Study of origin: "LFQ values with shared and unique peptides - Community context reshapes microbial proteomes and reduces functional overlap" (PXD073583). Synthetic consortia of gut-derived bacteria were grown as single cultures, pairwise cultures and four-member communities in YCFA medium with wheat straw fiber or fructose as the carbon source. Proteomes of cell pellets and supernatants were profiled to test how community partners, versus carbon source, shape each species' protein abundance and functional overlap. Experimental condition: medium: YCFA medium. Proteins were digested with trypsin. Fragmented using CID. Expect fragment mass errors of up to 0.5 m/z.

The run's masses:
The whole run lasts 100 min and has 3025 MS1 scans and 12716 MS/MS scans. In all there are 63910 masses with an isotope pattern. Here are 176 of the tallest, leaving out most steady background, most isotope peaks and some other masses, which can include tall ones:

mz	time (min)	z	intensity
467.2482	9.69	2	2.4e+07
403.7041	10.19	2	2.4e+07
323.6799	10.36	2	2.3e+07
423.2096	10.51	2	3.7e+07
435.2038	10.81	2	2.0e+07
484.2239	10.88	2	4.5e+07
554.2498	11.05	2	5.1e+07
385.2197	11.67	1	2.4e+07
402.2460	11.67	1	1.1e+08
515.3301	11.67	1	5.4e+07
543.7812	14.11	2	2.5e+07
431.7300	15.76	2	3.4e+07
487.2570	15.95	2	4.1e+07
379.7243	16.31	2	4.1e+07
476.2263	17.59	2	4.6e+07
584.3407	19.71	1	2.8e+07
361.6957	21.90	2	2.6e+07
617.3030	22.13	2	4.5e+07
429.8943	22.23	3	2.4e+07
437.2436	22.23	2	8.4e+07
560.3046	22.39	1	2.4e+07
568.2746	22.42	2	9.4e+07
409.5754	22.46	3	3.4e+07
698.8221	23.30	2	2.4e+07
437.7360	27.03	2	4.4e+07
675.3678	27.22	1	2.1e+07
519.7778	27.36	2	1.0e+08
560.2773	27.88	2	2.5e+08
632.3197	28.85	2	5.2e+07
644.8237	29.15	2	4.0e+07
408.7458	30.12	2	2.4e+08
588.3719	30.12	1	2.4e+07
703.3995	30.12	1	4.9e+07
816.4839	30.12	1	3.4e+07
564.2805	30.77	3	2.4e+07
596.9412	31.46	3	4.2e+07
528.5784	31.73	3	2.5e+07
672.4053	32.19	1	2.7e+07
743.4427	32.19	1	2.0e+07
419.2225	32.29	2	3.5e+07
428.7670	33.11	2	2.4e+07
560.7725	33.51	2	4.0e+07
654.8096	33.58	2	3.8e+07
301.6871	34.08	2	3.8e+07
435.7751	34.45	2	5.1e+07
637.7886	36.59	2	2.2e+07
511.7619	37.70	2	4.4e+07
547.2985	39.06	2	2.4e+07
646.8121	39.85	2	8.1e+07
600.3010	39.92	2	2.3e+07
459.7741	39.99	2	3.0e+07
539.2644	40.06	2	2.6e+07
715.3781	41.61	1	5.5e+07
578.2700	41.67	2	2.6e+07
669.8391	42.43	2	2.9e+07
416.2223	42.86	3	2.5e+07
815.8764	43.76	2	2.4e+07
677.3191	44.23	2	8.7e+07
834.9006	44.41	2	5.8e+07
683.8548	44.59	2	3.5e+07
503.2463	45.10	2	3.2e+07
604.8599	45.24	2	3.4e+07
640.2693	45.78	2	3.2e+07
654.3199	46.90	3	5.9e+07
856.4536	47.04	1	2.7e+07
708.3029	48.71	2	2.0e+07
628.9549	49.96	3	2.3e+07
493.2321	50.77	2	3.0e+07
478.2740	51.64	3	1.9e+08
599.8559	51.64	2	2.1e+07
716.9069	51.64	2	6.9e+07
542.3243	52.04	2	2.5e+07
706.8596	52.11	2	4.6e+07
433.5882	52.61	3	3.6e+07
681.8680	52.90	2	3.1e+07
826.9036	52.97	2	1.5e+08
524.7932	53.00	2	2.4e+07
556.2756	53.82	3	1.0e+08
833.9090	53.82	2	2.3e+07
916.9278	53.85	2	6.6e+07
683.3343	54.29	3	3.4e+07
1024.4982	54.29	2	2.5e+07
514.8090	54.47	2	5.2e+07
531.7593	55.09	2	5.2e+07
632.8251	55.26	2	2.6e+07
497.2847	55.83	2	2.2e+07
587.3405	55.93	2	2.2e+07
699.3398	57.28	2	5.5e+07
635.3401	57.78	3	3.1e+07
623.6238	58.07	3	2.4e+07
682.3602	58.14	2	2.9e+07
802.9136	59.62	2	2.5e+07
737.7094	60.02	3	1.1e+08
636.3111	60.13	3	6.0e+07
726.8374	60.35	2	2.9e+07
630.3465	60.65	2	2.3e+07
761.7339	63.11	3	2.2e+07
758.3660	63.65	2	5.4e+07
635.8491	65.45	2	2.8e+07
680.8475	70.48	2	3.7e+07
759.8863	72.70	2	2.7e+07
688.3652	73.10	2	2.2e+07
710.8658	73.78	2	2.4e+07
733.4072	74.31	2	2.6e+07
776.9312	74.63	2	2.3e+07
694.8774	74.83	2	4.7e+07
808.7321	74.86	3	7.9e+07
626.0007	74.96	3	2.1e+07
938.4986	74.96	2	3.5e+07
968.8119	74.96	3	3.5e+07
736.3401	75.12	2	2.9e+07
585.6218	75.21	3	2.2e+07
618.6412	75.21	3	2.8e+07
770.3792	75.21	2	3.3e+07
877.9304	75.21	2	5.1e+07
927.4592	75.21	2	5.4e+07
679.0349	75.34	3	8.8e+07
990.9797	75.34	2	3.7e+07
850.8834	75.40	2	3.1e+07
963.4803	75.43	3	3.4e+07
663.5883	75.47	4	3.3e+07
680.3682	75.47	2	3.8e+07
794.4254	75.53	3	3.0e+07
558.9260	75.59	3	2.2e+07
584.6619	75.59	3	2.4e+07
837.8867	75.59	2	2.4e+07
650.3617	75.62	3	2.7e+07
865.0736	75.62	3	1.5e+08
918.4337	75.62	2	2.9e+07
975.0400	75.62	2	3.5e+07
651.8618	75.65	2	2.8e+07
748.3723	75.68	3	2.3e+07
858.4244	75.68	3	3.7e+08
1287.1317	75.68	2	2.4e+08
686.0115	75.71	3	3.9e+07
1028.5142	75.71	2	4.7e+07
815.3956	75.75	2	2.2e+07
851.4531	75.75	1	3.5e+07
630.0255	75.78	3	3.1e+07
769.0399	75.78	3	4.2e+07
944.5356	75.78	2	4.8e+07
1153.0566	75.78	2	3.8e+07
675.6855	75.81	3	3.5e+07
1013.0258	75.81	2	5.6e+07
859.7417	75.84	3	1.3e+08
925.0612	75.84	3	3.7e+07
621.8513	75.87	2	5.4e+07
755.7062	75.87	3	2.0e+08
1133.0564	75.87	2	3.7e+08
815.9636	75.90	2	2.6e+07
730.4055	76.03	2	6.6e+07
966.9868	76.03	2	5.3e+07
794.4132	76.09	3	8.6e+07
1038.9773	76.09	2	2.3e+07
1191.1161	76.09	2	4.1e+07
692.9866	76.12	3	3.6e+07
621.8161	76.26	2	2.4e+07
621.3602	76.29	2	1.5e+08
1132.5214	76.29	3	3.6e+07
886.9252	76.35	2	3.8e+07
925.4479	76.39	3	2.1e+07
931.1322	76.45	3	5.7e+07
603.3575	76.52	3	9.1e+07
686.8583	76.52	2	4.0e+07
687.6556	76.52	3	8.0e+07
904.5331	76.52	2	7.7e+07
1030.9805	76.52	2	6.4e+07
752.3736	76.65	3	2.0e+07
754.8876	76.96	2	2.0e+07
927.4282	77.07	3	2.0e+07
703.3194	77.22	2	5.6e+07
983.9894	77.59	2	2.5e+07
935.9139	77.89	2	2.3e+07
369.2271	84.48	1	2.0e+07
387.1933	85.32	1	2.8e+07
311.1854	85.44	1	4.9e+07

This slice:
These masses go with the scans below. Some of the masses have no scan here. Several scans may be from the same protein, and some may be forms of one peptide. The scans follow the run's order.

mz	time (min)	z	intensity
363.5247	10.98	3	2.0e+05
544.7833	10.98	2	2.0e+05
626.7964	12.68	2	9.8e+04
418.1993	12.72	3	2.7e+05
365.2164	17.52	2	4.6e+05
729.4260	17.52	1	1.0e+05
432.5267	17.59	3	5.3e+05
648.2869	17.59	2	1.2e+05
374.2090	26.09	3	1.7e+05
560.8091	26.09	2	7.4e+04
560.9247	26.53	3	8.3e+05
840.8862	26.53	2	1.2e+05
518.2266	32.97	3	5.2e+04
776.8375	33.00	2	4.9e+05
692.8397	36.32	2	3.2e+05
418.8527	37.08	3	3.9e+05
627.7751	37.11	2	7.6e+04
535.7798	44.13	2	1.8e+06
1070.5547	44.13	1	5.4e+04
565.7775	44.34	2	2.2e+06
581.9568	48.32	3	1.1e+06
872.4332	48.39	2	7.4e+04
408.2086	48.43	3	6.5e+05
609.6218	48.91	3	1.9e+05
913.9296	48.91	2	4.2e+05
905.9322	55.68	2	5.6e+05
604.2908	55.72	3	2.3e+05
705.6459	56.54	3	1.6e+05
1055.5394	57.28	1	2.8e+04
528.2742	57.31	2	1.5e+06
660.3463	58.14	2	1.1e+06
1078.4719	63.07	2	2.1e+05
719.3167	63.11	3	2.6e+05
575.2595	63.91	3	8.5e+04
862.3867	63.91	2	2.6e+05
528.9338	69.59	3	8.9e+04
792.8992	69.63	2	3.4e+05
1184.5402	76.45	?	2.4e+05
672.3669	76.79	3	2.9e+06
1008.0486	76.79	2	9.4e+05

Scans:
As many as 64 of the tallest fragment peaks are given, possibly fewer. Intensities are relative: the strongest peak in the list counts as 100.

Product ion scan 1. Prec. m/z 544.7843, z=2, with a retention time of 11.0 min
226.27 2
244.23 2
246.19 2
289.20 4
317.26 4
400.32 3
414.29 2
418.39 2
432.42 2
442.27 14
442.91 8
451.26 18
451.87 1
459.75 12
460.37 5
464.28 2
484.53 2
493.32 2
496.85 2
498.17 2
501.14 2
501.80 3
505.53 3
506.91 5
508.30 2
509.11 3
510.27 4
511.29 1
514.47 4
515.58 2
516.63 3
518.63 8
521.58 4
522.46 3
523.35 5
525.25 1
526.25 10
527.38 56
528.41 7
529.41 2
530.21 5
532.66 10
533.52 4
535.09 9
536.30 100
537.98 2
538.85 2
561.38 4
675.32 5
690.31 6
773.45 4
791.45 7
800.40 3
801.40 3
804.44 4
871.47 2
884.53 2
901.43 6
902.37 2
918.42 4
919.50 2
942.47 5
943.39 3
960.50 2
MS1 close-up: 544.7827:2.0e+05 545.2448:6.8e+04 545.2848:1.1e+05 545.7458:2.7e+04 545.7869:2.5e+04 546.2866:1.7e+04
Best hit: GLNEEKEAAK
Posterior probability: 0.95
Identified fragments: 289.20 (y3+); 400.32 (y4-H2O+); 418.39 (y4+); 459.75 (y8++); 526.25 (b5-NH3+); 675.32 (y6+); 800.40 (b7+); 804.44 (y7+); 871.47 (b8+); 901.43 (y8-NH3+); 902.37 (y8-NH3+ iso1); 918.42 (y8+); 919.50 (y8+ iso1); 942.47 (b9+); 943.39 (b9+ iso1)

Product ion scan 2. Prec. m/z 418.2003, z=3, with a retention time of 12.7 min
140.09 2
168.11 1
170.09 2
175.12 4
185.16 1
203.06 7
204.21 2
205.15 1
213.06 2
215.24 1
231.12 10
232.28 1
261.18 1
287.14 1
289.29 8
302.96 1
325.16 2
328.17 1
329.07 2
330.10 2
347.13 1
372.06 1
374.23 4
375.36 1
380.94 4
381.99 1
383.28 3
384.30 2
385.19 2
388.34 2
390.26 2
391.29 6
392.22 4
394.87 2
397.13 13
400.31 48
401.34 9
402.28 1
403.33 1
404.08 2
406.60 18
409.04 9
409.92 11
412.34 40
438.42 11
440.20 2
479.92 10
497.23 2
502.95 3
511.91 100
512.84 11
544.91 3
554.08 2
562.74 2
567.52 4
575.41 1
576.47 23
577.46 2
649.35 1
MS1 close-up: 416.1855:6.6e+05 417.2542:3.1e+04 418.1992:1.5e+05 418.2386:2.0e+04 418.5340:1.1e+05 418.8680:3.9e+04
Best hit: TEM(+15.99)DRTELNK
Posterior probability: 0.99
Identified fragments: 203.06 (a2+); 213.06 (b2-H2O+); 231.12 (b2+); 374.23 (y3+); 375.36 (y3+ iso1); 380.94 (y6++); 412.34 (p-H2O+++); 438.42 (y7++); 511.91 (y8++); 576.47 (y9++)

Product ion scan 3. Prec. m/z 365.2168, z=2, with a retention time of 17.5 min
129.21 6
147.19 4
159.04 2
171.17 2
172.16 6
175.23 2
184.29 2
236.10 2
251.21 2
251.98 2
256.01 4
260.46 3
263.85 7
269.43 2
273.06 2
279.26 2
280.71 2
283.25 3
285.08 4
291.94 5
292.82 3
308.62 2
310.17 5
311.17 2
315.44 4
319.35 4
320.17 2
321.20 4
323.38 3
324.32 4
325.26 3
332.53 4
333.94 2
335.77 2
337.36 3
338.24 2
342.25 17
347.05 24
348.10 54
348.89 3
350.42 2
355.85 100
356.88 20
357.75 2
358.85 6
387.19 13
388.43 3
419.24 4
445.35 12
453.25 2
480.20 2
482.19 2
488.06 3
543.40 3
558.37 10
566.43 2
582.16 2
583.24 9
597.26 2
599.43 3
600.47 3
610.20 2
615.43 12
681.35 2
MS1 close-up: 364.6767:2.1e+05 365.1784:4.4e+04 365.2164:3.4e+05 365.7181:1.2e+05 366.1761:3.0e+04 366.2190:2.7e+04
Best hit: NGLGQLK
Posterior probability: 0.85
Next best: none of these, 0.15
Identified fragments: 147.19 (y1+); 172.16 (b2+); 324.32 (b4-H2O+); 342.25 (b4+); 355.85 (p-H2O++); 445.35 (y4+); 558.37 (y5+); 583.24 (b6+); 615.43 (y6+)

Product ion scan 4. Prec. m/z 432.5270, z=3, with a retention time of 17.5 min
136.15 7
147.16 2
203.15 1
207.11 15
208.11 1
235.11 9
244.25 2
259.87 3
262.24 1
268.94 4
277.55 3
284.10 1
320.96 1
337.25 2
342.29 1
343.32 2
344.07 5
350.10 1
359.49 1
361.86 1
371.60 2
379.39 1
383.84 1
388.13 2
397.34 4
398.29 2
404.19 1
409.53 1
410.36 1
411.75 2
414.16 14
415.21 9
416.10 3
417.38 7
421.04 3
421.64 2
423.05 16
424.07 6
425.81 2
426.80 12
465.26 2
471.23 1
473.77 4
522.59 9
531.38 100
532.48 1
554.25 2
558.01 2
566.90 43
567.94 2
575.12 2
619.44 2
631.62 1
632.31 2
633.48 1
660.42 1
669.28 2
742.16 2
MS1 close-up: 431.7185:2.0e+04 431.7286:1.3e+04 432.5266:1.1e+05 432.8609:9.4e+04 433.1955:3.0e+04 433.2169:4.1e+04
Best hit: YADNYDQAAHK
Posterior probability: 0.99
Identified fragments: 207.11 (a2+); 235.11 (b2+); 277.55 (y5++); 473.77 (y8++); 522.59 (y9-H2O++ or y9-NH3++); 531.38 (y9++); 566.90 (y10++); 742.16 (b6+)

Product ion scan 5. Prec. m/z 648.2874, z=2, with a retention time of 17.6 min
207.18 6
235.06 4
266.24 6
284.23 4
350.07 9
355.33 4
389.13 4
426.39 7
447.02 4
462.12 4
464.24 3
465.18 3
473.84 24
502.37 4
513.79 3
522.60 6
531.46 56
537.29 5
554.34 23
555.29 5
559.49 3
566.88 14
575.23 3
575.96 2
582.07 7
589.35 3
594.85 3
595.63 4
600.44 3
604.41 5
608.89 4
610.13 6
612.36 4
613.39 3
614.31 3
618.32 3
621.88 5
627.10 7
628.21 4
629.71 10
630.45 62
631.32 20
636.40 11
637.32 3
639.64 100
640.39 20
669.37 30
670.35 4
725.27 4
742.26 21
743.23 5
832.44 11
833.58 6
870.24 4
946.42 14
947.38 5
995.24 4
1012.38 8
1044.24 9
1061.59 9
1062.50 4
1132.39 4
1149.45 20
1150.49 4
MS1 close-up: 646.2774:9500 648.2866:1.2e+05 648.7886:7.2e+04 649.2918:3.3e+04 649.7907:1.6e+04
Same neutral mass as scan 4, at another charge and at about the same time. The peaks in common include that scan's b2+, b6+, y8++, y9++ and y10++.
Best hit: YADNYDQAAHK
Posterior probability: 0.99
Identified fragments: 207.18 (a2+); 235.06 (b2+); 266.24 (y2-H2O+); 284.23 (y2+); 350.07 (b3+); 355.33 (y3+); 426.39 (y4+); 447.02 (b4-NH3+); 464.24 (b4+); 473.84 (y8++); 531.46 (y9++); 537.29 (y5-NH3+); 554.34 (y5+); 555.29 (y5+ iso1); 566.88 (y10++); 610.13 (b5-NH3+); 627.10 (b5+); 639.64 (p-H2O++); 669.37 (y6+); 670.35 (y6+ iso1); 725.27 (b6-NH3+); 742.26 (b6+); 743.23 (b6+ iso1); 832.44 (y7+); 833.58 (y7+ iso1); 870.24 (b7+); 946.42 (y8+); 947.38 (y8+ iso1); 1012.38 (b9+); 1061.59 (y9+); 1062.50 (y9+ iso1); 1149.45 (b10+); 1150.49 (b10+ iso1)

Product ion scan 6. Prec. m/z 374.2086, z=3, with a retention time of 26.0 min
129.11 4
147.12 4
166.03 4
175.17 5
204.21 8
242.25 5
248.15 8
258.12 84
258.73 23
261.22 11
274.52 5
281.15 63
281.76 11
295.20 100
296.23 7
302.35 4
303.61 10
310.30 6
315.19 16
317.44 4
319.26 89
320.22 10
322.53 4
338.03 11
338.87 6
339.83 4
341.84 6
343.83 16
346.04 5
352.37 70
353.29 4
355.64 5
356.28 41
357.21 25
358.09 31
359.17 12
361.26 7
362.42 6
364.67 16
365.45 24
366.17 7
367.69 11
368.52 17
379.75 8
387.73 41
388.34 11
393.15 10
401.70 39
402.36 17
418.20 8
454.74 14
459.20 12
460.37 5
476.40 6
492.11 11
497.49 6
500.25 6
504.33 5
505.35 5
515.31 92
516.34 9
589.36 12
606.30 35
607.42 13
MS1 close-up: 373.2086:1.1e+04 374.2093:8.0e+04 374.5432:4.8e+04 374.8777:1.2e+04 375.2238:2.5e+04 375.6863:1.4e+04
Best hit: GIHAINPVN(+0.98)GK
Posterior probability: 0.98
Identified fragments: 147.12 (y1+); 204.21 (y2+); 258.12 (y5++); 303.61 (b6++); 315.19 (y6++); 319.26 (y3+); 352.37 (b7++); 361.26 (b4-H2O+); 368.52 (p-H2O+++); 401.70 (b8++); 418.20 (y4+); 459.20 (b9++); 515.31 (y5+); 516.34 (y5+ iso1); 606.30 (b6+); 607.42 (b6+ iso1)

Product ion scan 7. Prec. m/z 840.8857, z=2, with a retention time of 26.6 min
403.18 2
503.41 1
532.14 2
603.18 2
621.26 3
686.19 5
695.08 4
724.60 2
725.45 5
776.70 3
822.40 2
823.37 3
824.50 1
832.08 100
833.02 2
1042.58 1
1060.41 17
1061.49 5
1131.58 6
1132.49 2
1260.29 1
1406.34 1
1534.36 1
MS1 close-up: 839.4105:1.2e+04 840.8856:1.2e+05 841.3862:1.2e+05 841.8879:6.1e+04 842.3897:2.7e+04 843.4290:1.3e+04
Best hit: EYQEAPDSEEDLKK
Posterior probability: 0.99
Identified fragments: 532.14 (b4-H2O+); 603.18 (b5-H2O+); 621.26 (b5+); 695.08 (y12++); 776.70 (y13++); 832.08 (p-H2O++); 1060.41 (y9+); 1061.49 (y9+ iso1); 1131.58 (y10+); 1132.49 (y10+ iso1); 1406.34 (b12+)

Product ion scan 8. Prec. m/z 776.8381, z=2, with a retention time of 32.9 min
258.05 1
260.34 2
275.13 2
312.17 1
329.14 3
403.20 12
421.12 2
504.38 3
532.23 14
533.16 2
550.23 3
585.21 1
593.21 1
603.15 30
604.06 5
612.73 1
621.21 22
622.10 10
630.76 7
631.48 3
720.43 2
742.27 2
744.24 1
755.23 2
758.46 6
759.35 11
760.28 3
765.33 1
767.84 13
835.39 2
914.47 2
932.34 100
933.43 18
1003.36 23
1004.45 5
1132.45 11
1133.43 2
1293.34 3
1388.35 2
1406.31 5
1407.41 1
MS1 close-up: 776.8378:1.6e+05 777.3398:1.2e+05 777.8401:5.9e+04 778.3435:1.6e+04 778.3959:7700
Compared with scan 7, the neutral mass is about 128.10 Da lighter. Recurring here: scan 7's b5+. Moved by the same mass, divided by the ion's charge: scan 7's y9+ to 932.34 (y8+ here), y10+ to 1003.36 (y9+ here), y12++ to 630.76 (y11++ here).
Best hit: EYQEAPDSEEDLK
Posterior probability: 0.99
Identified fragments: 403.20 (b3-H2O+); 504.38 (y4+); 532.23 (b4-H2O+); 550.23 (b4+); 603.15 (b5-H2O+); 621.21 (b5+); 622.10 (b5+ iso1); 630.76 (y11++); 720.43 (y6+); 767.84 (p-H2O++); 932.34 (y8+); 933.43 (y8+ iso1); 1003.36 (y9+); 1004.45 (y9+ iso1); 1132.45 (y10+); 1133.43 (y10+ iso1); 1293.34 (b11+); 1388.35 (b12-H2O+)

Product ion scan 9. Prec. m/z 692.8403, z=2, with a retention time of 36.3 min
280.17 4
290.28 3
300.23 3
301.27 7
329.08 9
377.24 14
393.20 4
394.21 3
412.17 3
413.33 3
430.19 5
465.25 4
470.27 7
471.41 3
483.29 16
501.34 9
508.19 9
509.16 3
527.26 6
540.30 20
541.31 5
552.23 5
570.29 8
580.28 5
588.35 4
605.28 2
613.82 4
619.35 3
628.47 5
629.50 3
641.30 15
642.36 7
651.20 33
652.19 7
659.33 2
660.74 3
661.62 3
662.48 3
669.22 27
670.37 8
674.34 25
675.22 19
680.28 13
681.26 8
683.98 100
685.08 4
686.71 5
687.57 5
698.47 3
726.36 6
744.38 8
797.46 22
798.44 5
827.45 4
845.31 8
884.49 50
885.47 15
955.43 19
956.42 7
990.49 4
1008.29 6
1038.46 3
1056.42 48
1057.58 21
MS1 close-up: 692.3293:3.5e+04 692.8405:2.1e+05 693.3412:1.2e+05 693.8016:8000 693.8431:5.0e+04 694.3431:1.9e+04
Best hit: TGGITASVGTYSDR
Posterior probability: 0.99
Identified fragments: 290.28 (y2+); 301.27 (a4+); 329.08 (b4+); 377.24 (y3+); 412.17 (b5-H2O+); 430.19 (b5+); 483.29 (b6-H2O+); 501.34 (b6+); 540.30 (y4+); 541.31 (y4+ iso1); 570.29 (b7-H2O+); 588.35 (b7+); 641.30 (y5+); 669.22 (b8-H2O+); 670.37 (b8-H2O+ iso1); 680.28 (y6-H2O+); 683.98 (p-H2O++); 698.47 (y6+); 726.36 (b9-H2O+); 744.38 (b9+); 797.46 (y7+); 798.44 (y7+ iso1); 827.45 (b10-H2O+); 845.31 (b10+); 884.49 (y8+); 885.47 (y8+ iso1); 955.43 (y9+); 956.42 (y9+ iso1); 990.49 (b11-H2O+); 1038.46 (y10-H2O+); 1056.42 (y10+); 1057.58 (y10+ iso1)

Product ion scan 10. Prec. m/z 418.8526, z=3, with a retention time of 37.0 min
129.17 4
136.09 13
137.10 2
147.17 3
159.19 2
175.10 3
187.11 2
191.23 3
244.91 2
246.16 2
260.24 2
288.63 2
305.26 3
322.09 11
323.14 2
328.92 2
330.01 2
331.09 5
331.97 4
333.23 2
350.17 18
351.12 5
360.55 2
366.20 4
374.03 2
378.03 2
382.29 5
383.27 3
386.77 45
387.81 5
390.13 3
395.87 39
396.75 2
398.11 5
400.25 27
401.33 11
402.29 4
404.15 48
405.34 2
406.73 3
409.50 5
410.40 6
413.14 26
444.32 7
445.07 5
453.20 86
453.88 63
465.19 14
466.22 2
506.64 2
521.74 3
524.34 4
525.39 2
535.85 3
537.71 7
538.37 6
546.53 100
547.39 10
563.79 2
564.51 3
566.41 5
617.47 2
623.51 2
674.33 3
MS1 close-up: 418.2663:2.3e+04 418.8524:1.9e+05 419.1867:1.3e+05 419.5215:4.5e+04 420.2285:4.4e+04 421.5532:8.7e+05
Best hit: YWDEHETFK
Posterior probability: 0.99
Identified fragments: 136.09 (Imm-Y); 147.17 (y1+); 322.09 (a2+ or y5-H2O++); 350.17 (b2+); 351.12 (b2+ iso1); 386.77 (y6-H2O++); 395.87 (y6++); 413.14 (p-H2O+++); 453.20 (y7++); 465.19 (b3+); 466.22 (b3+ iso1); 524.34 (y4+); 525.39 (y4+ iso1); 546.53 (y8++)

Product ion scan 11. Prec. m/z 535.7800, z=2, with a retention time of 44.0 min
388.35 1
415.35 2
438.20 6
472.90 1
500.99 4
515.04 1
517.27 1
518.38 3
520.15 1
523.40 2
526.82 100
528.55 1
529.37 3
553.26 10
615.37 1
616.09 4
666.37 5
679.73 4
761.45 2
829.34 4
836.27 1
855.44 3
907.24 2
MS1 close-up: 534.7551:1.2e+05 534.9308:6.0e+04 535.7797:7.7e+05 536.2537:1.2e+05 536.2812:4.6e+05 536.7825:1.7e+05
Best hit: QLYLDGYAK
Posterior probability: 0.99
Identified fragments: 438.20 (y4+); 518.38 (b4+); 526.82 (p-H2O++); 553.26 (y5+); 666.37 (y6+); 829.34 (y7+)

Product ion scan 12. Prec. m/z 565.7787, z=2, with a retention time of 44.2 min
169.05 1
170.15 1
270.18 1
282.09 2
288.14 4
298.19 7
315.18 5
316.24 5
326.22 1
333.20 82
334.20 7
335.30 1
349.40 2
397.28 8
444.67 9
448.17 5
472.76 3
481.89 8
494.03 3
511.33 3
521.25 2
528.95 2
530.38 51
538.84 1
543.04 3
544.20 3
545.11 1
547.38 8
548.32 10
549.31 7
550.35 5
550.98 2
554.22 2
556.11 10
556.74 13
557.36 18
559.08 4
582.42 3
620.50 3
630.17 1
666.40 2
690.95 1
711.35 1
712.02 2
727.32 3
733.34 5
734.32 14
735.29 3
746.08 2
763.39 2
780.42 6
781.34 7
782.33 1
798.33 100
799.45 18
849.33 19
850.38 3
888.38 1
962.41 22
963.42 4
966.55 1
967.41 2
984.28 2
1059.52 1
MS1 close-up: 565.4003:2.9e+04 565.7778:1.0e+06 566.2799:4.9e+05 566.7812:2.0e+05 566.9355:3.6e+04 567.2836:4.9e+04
Best hit: APLDNATDWK
Posterior probability: 0.99
Identified fragments: 315.18 (y2-H2O+); 333.20 (y2+); 397.28 (b4+); 448.17 (y3+); 481.89 (y8++); 511.33 (b5+); 530.38 (y9++); 556.74 (p-H2O++); 666.40 (b7-NH3+); 734.32 (y6+); 735.29 (y6+ iso1); 780.42 (b8-H2O+); 781.34 (b8-NH3+); 782.33 (b8-NH3+ iso1); 798.33 (b8+); 799.45 (b8+ iso1); 849.33 (y7+); 850.38 (y7+ iso1); 962.41 (y8+); 963.42 (y8+ iso1); 967.41 (b9-NH3+); 984.28 (b9+)

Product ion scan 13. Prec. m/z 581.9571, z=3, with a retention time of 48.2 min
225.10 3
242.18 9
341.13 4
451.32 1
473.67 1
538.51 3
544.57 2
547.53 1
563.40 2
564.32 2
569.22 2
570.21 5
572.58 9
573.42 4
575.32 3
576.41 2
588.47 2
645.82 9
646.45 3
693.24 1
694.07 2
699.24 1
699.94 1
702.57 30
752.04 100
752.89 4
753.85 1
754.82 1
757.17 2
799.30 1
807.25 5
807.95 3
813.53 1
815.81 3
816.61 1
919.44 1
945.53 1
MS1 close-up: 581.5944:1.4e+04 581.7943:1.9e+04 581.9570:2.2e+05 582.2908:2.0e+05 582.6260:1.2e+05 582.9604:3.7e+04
Best hit: IQVIDGGDVSEHAFEK
Posterior probability: 0.90
Identified fragments: 225.10 (b2-NH3+); 242.18 (b2+); 341.13 (b3+); 569.22 (b5+); 645.82 (y12++); 702.57 (y13++); 752.04 (y14++); 815.81 (y15++)

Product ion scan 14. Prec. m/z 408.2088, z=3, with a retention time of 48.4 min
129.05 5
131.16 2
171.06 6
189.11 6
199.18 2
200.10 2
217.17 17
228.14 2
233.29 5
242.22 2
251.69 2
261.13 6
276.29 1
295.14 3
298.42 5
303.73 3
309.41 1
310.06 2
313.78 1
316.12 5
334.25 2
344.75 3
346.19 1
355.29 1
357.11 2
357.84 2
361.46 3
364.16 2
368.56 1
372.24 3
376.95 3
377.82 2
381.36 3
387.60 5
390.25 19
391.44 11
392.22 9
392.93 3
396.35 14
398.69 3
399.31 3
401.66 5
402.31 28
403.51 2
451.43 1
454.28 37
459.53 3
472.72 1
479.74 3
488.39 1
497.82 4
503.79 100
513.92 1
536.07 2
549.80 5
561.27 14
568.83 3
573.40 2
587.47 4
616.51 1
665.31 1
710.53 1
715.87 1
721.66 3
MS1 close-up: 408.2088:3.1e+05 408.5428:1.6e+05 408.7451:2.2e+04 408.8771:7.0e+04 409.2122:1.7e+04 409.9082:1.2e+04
Best hit: TDVWDFSKPK
Posterior probability: 0.99
Identified fragments: 189.11 (a2+); 217.17 (b2+); 303.73 (y5++); 316.12 (b3+); 361.46 (y6++); 372.24 (y3+); 402.31 (p-H2O+++); 454.28 (y7++); 459.53 (y4+); 503.79 (y8++); 561.27 (y9++)

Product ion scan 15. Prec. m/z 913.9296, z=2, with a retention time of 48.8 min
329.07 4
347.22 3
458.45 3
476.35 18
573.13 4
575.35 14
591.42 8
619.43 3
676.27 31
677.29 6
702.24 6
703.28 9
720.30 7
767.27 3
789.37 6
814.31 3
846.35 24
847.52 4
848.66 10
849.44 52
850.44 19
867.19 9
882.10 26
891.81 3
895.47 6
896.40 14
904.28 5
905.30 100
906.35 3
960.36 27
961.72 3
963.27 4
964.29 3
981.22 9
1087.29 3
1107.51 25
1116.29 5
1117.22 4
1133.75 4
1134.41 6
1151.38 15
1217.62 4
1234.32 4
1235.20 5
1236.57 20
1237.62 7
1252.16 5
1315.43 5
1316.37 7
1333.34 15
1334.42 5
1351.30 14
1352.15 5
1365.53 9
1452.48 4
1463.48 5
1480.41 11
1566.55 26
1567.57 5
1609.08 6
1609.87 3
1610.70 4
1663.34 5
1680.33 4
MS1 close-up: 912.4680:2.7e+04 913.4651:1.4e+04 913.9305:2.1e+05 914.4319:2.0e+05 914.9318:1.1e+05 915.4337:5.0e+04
Best hit: LM(+15.99)NSEEFNGLTVEEAK
Posterior probability: 0.99
Identified fragments: 329.07 (y3-H2O+); 476.35 (y4+); 573.13 (b5-H2O+); 575.35 (y5+); 591.42 (b5+); 676.27 (y6+); 677.29 (y6+ iso1); 702.24 (b6-H2O+); 703.28 (b6-NH3+); 720.30 (b6+); 789.37 (y7+); 846.35 (y8+); 847.52 (y8+ iso1); 849.44 (b7-H2O+); 850.44 (b7-H2O+ iso1); 867.19 (b7+); 905.30 (p-H2O++); 960.36 (y9+); 963.27 (b8-H2O+); 981.22 (b8+); 1107.51 (y10+); 1134.41 (b10-NH3+); 1151.38 (b10+); 1234.32 (b11-H2O+); 1236.57 (y11+); 1237.62 (y11+ iso1); 1333.34 (b12-H2O+); 1351.30 (b12+); 1352.15 (b12+ iso1); 1365.53 (y12+); 1463.48 (b13-NH3+); 1480.41 (b13+); 1566.55 (y14+); 1567.57 (y14+ iso1)

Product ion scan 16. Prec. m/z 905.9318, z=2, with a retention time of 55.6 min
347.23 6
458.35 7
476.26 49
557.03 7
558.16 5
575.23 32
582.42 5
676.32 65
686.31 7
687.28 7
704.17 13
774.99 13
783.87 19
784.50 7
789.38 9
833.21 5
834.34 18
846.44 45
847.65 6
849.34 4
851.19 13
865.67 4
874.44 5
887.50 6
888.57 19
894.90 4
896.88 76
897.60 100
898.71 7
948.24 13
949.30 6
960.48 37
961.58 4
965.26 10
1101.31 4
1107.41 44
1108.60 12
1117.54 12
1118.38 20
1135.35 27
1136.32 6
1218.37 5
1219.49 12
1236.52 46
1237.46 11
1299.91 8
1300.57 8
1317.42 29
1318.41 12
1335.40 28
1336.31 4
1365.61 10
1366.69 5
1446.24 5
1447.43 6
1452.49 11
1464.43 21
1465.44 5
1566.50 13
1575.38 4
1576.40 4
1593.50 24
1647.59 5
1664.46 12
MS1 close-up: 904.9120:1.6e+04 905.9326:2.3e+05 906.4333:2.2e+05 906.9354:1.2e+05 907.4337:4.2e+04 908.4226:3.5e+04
Relative to scan 15, the neutral mass is about 16.00 Da lighter. Recurring here: scan 15's y6+, y7+, y8+, y9+, y10+, y11+, y12+ and y14+. Shifted by that mass: that scan's b6+ to 704.17, b7+ to 851.19, b8+ to 965.26, b10+ to 1135.35, b12+ to 1335.40.
Best hit: LMNSEEFNGLTVEEAK
Posterior probability: 0.99
Identified fragments: 347.23 (y3+); 476.26 (y4+); 575.23 (y5+ or b5+); 676.32 (y6+); 686.31 (b6-H2O+); 687.28 (b6-NH3+); 704.17 (b6+); 774.99 (y14-H2O++); 783.87 (y14++); 789.38 (y7+); 833.21 (b7-H2O+); 834.34 (b7-NH3+); 846.44 (y8+); 849.34 (y15++); 851.19 (b7+); 896.88 (p-H2O++); 948.24 (b8-NH3+); 949.30 (b8-NH3+ iso1); 960.48 (y9+); 961.58 (y9+ iso1); 965.26 (b8+); 1107.41 (y10+); 1108.60 (y10+ iso1); 1117.54 (b10-H2O+); 1118.38 (b10-NH3+); 1135.35 (b10+); 1136.32 (b10+ iso1); 1219.49 (b11-NH3+ or y11-NH3+); 1236.52 (y11+); 1237.46 (y11+ iso1); 1317.42 (b12-H2O+); 1318.41 (b12-H2O+ iso1); 1335.40 (b12+); 1336.31 (b12+ iso1); 1365.61 (y12+); 1366.69 (y12+ iso1); 1447.43 (b13-NH3+); 1452.49 (y13+); 1464.43 (b13+); 1465.44 (b13+ iso1); 1566.50 (y14+); 1593.50 (b14+); 1647.59 (b15-NH3+); 1664.46 (b15+)

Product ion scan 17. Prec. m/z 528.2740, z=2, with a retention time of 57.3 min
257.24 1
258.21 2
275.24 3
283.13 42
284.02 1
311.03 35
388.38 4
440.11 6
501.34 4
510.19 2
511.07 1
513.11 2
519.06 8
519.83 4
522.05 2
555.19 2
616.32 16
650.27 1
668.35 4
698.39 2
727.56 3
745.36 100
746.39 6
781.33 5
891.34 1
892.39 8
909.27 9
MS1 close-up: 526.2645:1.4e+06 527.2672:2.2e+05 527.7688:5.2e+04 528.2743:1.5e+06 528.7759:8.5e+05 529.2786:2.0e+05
Best hit: YFEDLIQK
Posterior probability: 0.99
Identified fragments: 275.24 (y2+); 283.13 (a2+); 311.03 (b2+); 388.38 (y3+); 440.11 (b3+); 501.34 (y4+); 519.06 (p-H2O++); 555.19 (b4+); 616.32 (y5+); 650.27 (b5-H2O+); 668.35 (b5+); 745.36 (y6+); 746.39 (y6+ iso1); 781.33 (b6+); 891.34 (b7-H2O+); 909.27 (b7+)

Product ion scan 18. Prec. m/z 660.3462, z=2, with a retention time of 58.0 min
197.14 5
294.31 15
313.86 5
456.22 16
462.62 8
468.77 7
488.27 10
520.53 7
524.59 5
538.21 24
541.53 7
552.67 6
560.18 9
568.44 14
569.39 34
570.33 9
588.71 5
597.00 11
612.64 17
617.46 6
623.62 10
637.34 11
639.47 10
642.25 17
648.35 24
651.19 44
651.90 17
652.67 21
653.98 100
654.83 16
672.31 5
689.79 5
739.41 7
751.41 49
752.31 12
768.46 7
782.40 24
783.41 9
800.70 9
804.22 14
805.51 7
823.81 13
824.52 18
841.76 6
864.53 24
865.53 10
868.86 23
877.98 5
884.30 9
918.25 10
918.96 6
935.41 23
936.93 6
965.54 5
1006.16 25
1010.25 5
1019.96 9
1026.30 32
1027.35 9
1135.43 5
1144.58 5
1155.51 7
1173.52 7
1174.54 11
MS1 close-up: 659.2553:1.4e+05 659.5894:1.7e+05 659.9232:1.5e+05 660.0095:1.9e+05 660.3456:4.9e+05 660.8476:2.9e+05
Best hit: ALEAAINVDEFK
Posterior probability: 0.99
Identified fragments: 294.31 (y2+); 456.22 (b5+); 538.21 (y4+); 568.44 (y10++); 569.39 (b6+); 570.33 (b6+ iso1); 637.34 (y5+); 651.19 (p-H2O++); 751.41 (y6+); 752.31 (y6+ iso1); 782.40 (b8+); 783.41 (b8+ iso1); 864.53 (y7+); 865.53 (y7+ iso1); 935.41 (y8+); 1026.30 (b10+); 1027.35 (b10+ iso1); 1135.43 (y10+); 1155.51 (b11-H2O+); 1173.52 (b11+)

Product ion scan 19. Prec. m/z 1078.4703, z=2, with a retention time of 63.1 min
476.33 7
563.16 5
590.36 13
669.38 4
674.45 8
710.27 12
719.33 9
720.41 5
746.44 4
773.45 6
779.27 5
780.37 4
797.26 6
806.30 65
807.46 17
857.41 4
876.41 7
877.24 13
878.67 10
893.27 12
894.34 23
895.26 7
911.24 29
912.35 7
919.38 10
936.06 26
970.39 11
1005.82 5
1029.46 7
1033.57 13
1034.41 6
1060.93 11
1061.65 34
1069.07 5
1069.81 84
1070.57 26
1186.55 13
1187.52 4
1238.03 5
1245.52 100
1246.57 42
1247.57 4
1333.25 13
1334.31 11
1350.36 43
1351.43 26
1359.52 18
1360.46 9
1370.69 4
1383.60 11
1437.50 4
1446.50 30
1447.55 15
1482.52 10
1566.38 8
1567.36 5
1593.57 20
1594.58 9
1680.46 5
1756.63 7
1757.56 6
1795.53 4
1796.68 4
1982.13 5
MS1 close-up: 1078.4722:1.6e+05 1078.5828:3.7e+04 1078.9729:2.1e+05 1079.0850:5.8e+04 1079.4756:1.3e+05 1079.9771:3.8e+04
Best hit: VWNYFSNPDNISENDADR
Posterior probability: 0.99
Identified fragments: 476.33 (y4+); 563.16 (b4+); 590.36 (y5+); 710.27 (b5+); 719.33 (y6+); 720.41 (y6+ iso1); 779.27 (b6-H2O+); 797.26 (b6+); 806.30 (y7+); 807.46 (y7+ iso1); 878.67 (y15++); 893.27 (b7-H2O+); 894.34 (b7-NH3+); 895.26 (b7-NH3+ iso1); 911.24 (b7+); 912.35 (b7+ iso1); 919.38 (y8+); 936.06 (y16++); 1033.57 (y9+); 1034.41 (y9+ iso1); 1069.81 (p-H2O++); 1245.52 (y11+); 1246.57 (y11+ iso1); 1350.36 (b11+); 1351.43 (b11+ iso1); 1359.52 (y12+); 1360.46 (y12+ iso1); 1437.50 (b12+); 1446.50 (y13+); 1447.55 (y13+ iso1); 1593.57 (y14+); 1594.58 (y14+ iso1); 1680.46 (b14+); 1756.63 (y15+); 1757.56 (y15+ iso1); 1795.53 (b15+); 1796.68 (b15+ iso1)

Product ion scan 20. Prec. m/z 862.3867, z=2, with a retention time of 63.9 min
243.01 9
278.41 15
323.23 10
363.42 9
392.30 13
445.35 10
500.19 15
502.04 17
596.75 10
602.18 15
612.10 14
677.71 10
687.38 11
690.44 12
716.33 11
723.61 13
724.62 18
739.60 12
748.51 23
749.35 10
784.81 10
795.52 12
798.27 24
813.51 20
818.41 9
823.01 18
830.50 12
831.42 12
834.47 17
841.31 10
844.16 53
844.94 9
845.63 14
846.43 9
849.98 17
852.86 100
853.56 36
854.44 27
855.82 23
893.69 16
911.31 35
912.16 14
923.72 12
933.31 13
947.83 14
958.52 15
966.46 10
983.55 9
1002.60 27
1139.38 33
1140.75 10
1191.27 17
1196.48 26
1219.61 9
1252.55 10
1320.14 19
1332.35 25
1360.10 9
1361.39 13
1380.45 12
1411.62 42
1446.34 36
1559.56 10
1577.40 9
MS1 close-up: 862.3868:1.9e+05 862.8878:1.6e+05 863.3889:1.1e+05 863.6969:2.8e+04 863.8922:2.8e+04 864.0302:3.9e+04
Best hit: NYSYGDLYNEINMK
Posterior probability: 0.99
Identified fragments: 392.30 (y3+); 500.19 (a4+); 853.56 (p-H2O++); 911.31 (y7+); 912.16 (y7+ iso1); 1139.38 (y9+); 1196.48 (y10+); 1332.35 (b11+); 1446.34 (y12+); 1559.56 (b13-H2O+); 1577.40 (b13+)

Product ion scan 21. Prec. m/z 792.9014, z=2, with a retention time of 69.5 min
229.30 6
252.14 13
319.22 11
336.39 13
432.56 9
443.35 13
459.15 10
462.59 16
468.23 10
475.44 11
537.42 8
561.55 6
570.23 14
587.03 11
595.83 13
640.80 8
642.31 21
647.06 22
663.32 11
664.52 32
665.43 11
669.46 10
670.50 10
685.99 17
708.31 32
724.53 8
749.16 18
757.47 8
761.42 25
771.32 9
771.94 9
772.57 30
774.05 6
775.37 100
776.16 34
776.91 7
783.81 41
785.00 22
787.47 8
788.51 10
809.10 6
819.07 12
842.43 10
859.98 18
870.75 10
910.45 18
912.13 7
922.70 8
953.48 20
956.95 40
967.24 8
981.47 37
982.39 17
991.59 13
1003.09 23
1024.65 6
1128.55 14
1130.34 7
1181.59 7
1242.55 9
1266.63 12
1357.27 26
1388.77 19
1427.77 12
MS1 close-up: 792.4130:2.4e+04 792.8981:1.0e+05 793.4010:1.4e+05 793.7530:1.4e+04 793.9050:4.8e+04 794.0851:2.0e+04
Best hit: NLDNFATTFEITAK
Posterior probability: 0.99
Identified fragments: 319.22 (y3+); 708.31 (y6+); 783.81 (p-H2O++); 910.45 (y8+); 981.47 (y9+); 982.39 (y9+ iso1); 1128.55 (y10+); 1242.55 (y11+); 1266.63 (b11+)

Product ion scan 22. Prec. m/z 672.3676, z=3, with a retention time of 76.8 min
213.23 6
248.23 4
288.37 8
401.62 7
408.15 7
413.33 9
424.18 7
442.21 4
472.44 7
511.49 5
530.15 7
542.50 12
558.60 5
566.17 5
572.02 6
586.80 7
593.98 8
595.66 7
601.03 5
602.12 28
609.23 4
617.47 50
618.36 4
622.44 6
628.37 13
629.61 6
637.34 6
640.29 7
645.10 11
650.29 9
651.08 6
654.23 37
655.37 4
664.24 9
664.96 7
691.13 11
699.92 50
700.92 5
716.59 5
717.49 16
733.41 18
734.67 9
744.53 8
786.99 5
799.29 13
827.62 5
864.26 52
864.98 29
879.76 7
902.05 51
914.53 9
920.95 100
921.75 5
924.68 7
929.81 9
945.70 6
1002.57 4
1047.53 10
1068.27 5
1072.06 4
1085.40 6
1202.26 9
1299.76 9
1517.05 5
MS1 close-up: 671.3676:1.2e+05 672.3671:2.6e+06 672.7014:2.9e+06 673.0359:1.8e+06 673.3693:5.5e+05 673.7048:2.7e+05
Best hit: VLPSNIDNAFDLVSEIIR
Posterior probability: 0.99
Identified fragments: 213.23 (b2+); 288.37 (y2+); 530.15 (y4+); 593.98 (b11++); 617.47 (y5+); 618.36 (y5+ iso1); 650.29 (b12++); 691.13 (b13-H2O++); 699.92 (b13++); 716.59 (y6+); 734.67 (b14-H2O++); 799.29 (b15-H2O++ or b15-NH3++); 864.26 (b16++); 902.05 (y16++); 920.95 (b17++); 924.68 (b9+); 1299.76 (b12+)

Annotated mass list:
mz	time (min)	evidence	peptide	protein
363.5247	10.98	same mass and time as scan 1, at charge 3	GLNEEKEAAK	Peptidase M16C associated domain-containing protein (A0A1M5ZJ45)
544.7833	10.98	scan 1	GLNEEKEAAK	Peptidase M16C associated domain-containing protein (A0A1M5ZJ45)
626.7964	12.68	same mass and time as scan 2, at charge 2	TEM(+15.99)DRTELNK	leuS
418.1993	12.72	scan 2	TEM(+15.99)DRTELNK	leuS
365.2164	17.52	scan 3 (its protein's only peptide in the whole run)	NGLGQLK	DUF4313 domain-containing protein (A0A415U6F9) (rests on one peptide)
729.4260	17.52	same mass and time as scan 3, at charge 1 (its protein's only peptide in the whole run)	NGLGQLK	DUF4313 domain-containing protein (A0A415U6F9) (rests on one peptide)
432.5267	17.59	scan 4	YADNYDQAAHK	Peptidase M16C associated domain-containing protein (A0A1M5ZJ45)
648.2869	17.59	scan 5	YADNYDQAAHK	Peptidase M16C associated domain-containing protein (A0A1M5ZJ45)
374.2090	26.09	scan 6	GIHAINPVN(+0.98)GK	leuS
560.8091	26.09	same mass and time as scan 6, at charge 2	GIHAINPVN(+0.98)GK	leuS
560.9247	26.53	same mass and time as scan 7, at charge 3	EYQEAPDSEEDLKK	Peptidase M16C associated domain-containing protein (A0A1M5ZJ45)
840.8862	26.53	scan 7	EYQEAPDSEEDLKK	Peptidase M16C associated domain-containing protein (A0A1M5ZJ45)
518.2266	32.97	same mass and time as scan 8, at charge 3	EYQEAPDSEEDLK	Peptidase M16C associated domain-containing protein (A0A1M5ZJ45)
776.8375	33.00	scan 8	EYQEAPDSEEDLK	Peptidase M16C associated domain-containing protein (A0A1M5ZJ45)
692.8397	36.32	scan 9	TGGITASVGTYSDR	Peptidase M16C associated domain-containing protein (A0A1M5ZJ45)
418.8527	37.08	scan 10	YWDEHETFK	leuS
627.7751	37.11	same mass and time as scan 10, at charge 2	YWDEHETFK	leuS
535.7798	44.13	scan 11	QLYLDGYAK	leuS
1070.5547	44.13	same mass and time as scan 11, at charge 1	QLYLDGYAK	leuS
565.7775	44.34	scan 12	APLDNATDWK	leuS
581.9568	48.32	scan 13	IQVIDGGDVSEHAFEK	leuS
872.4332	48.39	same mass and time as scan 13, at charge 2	IQVIDGGDVSEHAFEK	leuS
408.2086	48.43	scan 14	TDVWDFSKPK	leuS
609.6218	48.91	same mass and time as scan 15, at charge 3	LM(+15.99)NSEEFNGLTVEEAK	leuS
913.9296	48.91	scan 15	LM(+15.99)NSEEFNGLTVEEAK	leuS
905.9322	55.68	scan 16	LMNSEEFNGLTVEEAK	leuS
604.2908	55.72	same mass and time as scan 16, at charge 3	LMNSEEFNGLTVEEAK	leuS
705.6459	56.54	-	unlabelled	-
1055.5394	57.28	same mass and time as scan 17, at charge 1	YFEDLIQK	Peptidase M16C associated domain-containing protein (A0A1M5ZJ45)
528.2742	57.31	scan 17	YFEDLIQK	Peptidase M16C associated domain-containing protein (A0A1M5ZJ45)
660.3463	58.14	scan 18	ALEAAINVDEFK	Peptidase M16C associated domain-containing protein (A0A1M5ZJ45)
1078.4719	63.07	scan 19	VWNYFSNPDNISENDADR	leuS
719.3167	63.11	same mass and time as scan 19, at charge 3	VWNYFSNPDNISENDADR	leuS
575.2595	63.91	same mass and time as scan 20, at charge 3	NYSYGDLYNEINMK	Peptidase M16C associated domain-containing protein (A0A1M5ZJ45)
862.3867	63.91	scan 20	NYSYGDLYNEINMK	Peptidase M16C associated domain-containing protein (A0A1M5ZJ45)
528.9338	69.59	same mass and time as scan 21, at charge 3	NLDNFATTFEITAK	Peptidase M16C associated domain-containing protein (A0A1M5ZJ45)
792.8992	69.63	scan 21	NLDNFATTFEITAK	Peptidase M16C associated domain-containing protein (A0A1M5ZJ45)
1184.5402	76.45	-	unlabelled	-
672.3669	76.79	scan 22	VLPSNIDNAFDLVSEIIR	Peptidase M16C associated domain-containing protein (A0A1M5ZJ45)
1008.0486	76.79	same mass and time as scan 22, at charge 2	VLPSNIDNAFDLVSEIIR	Peptidase M16C associated domain-containing protein (A0A1M5ZJ45)

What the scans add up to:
- Scans 1, 4, 5, 7, 8, 9, 17, 18, 20, 21 and 22: 10 peptides of Peptidase M16C associated domain-containing protein (SAMN02745229_02313, A0A1M5ZJ45, Butyrivibrio fibrisolvens). These scans cover residues 380-391, 442-449, 467-476, 504-517, 589-616, 618-649 and 712-722 of its 972 residues.
- Scans 2, 6, 10, 11, 12, 13, 14, 15, 16 and 19: 9 peptides of Leucine--tRNA ligase (leuS, A0A1M6BID4, Butyrivibrio fibrisolvens). These scans cover residues 15-33, 142-150, 290-299, 308-318, 359-374, 384-399, 470-479 and 636-653 of its 804 residues.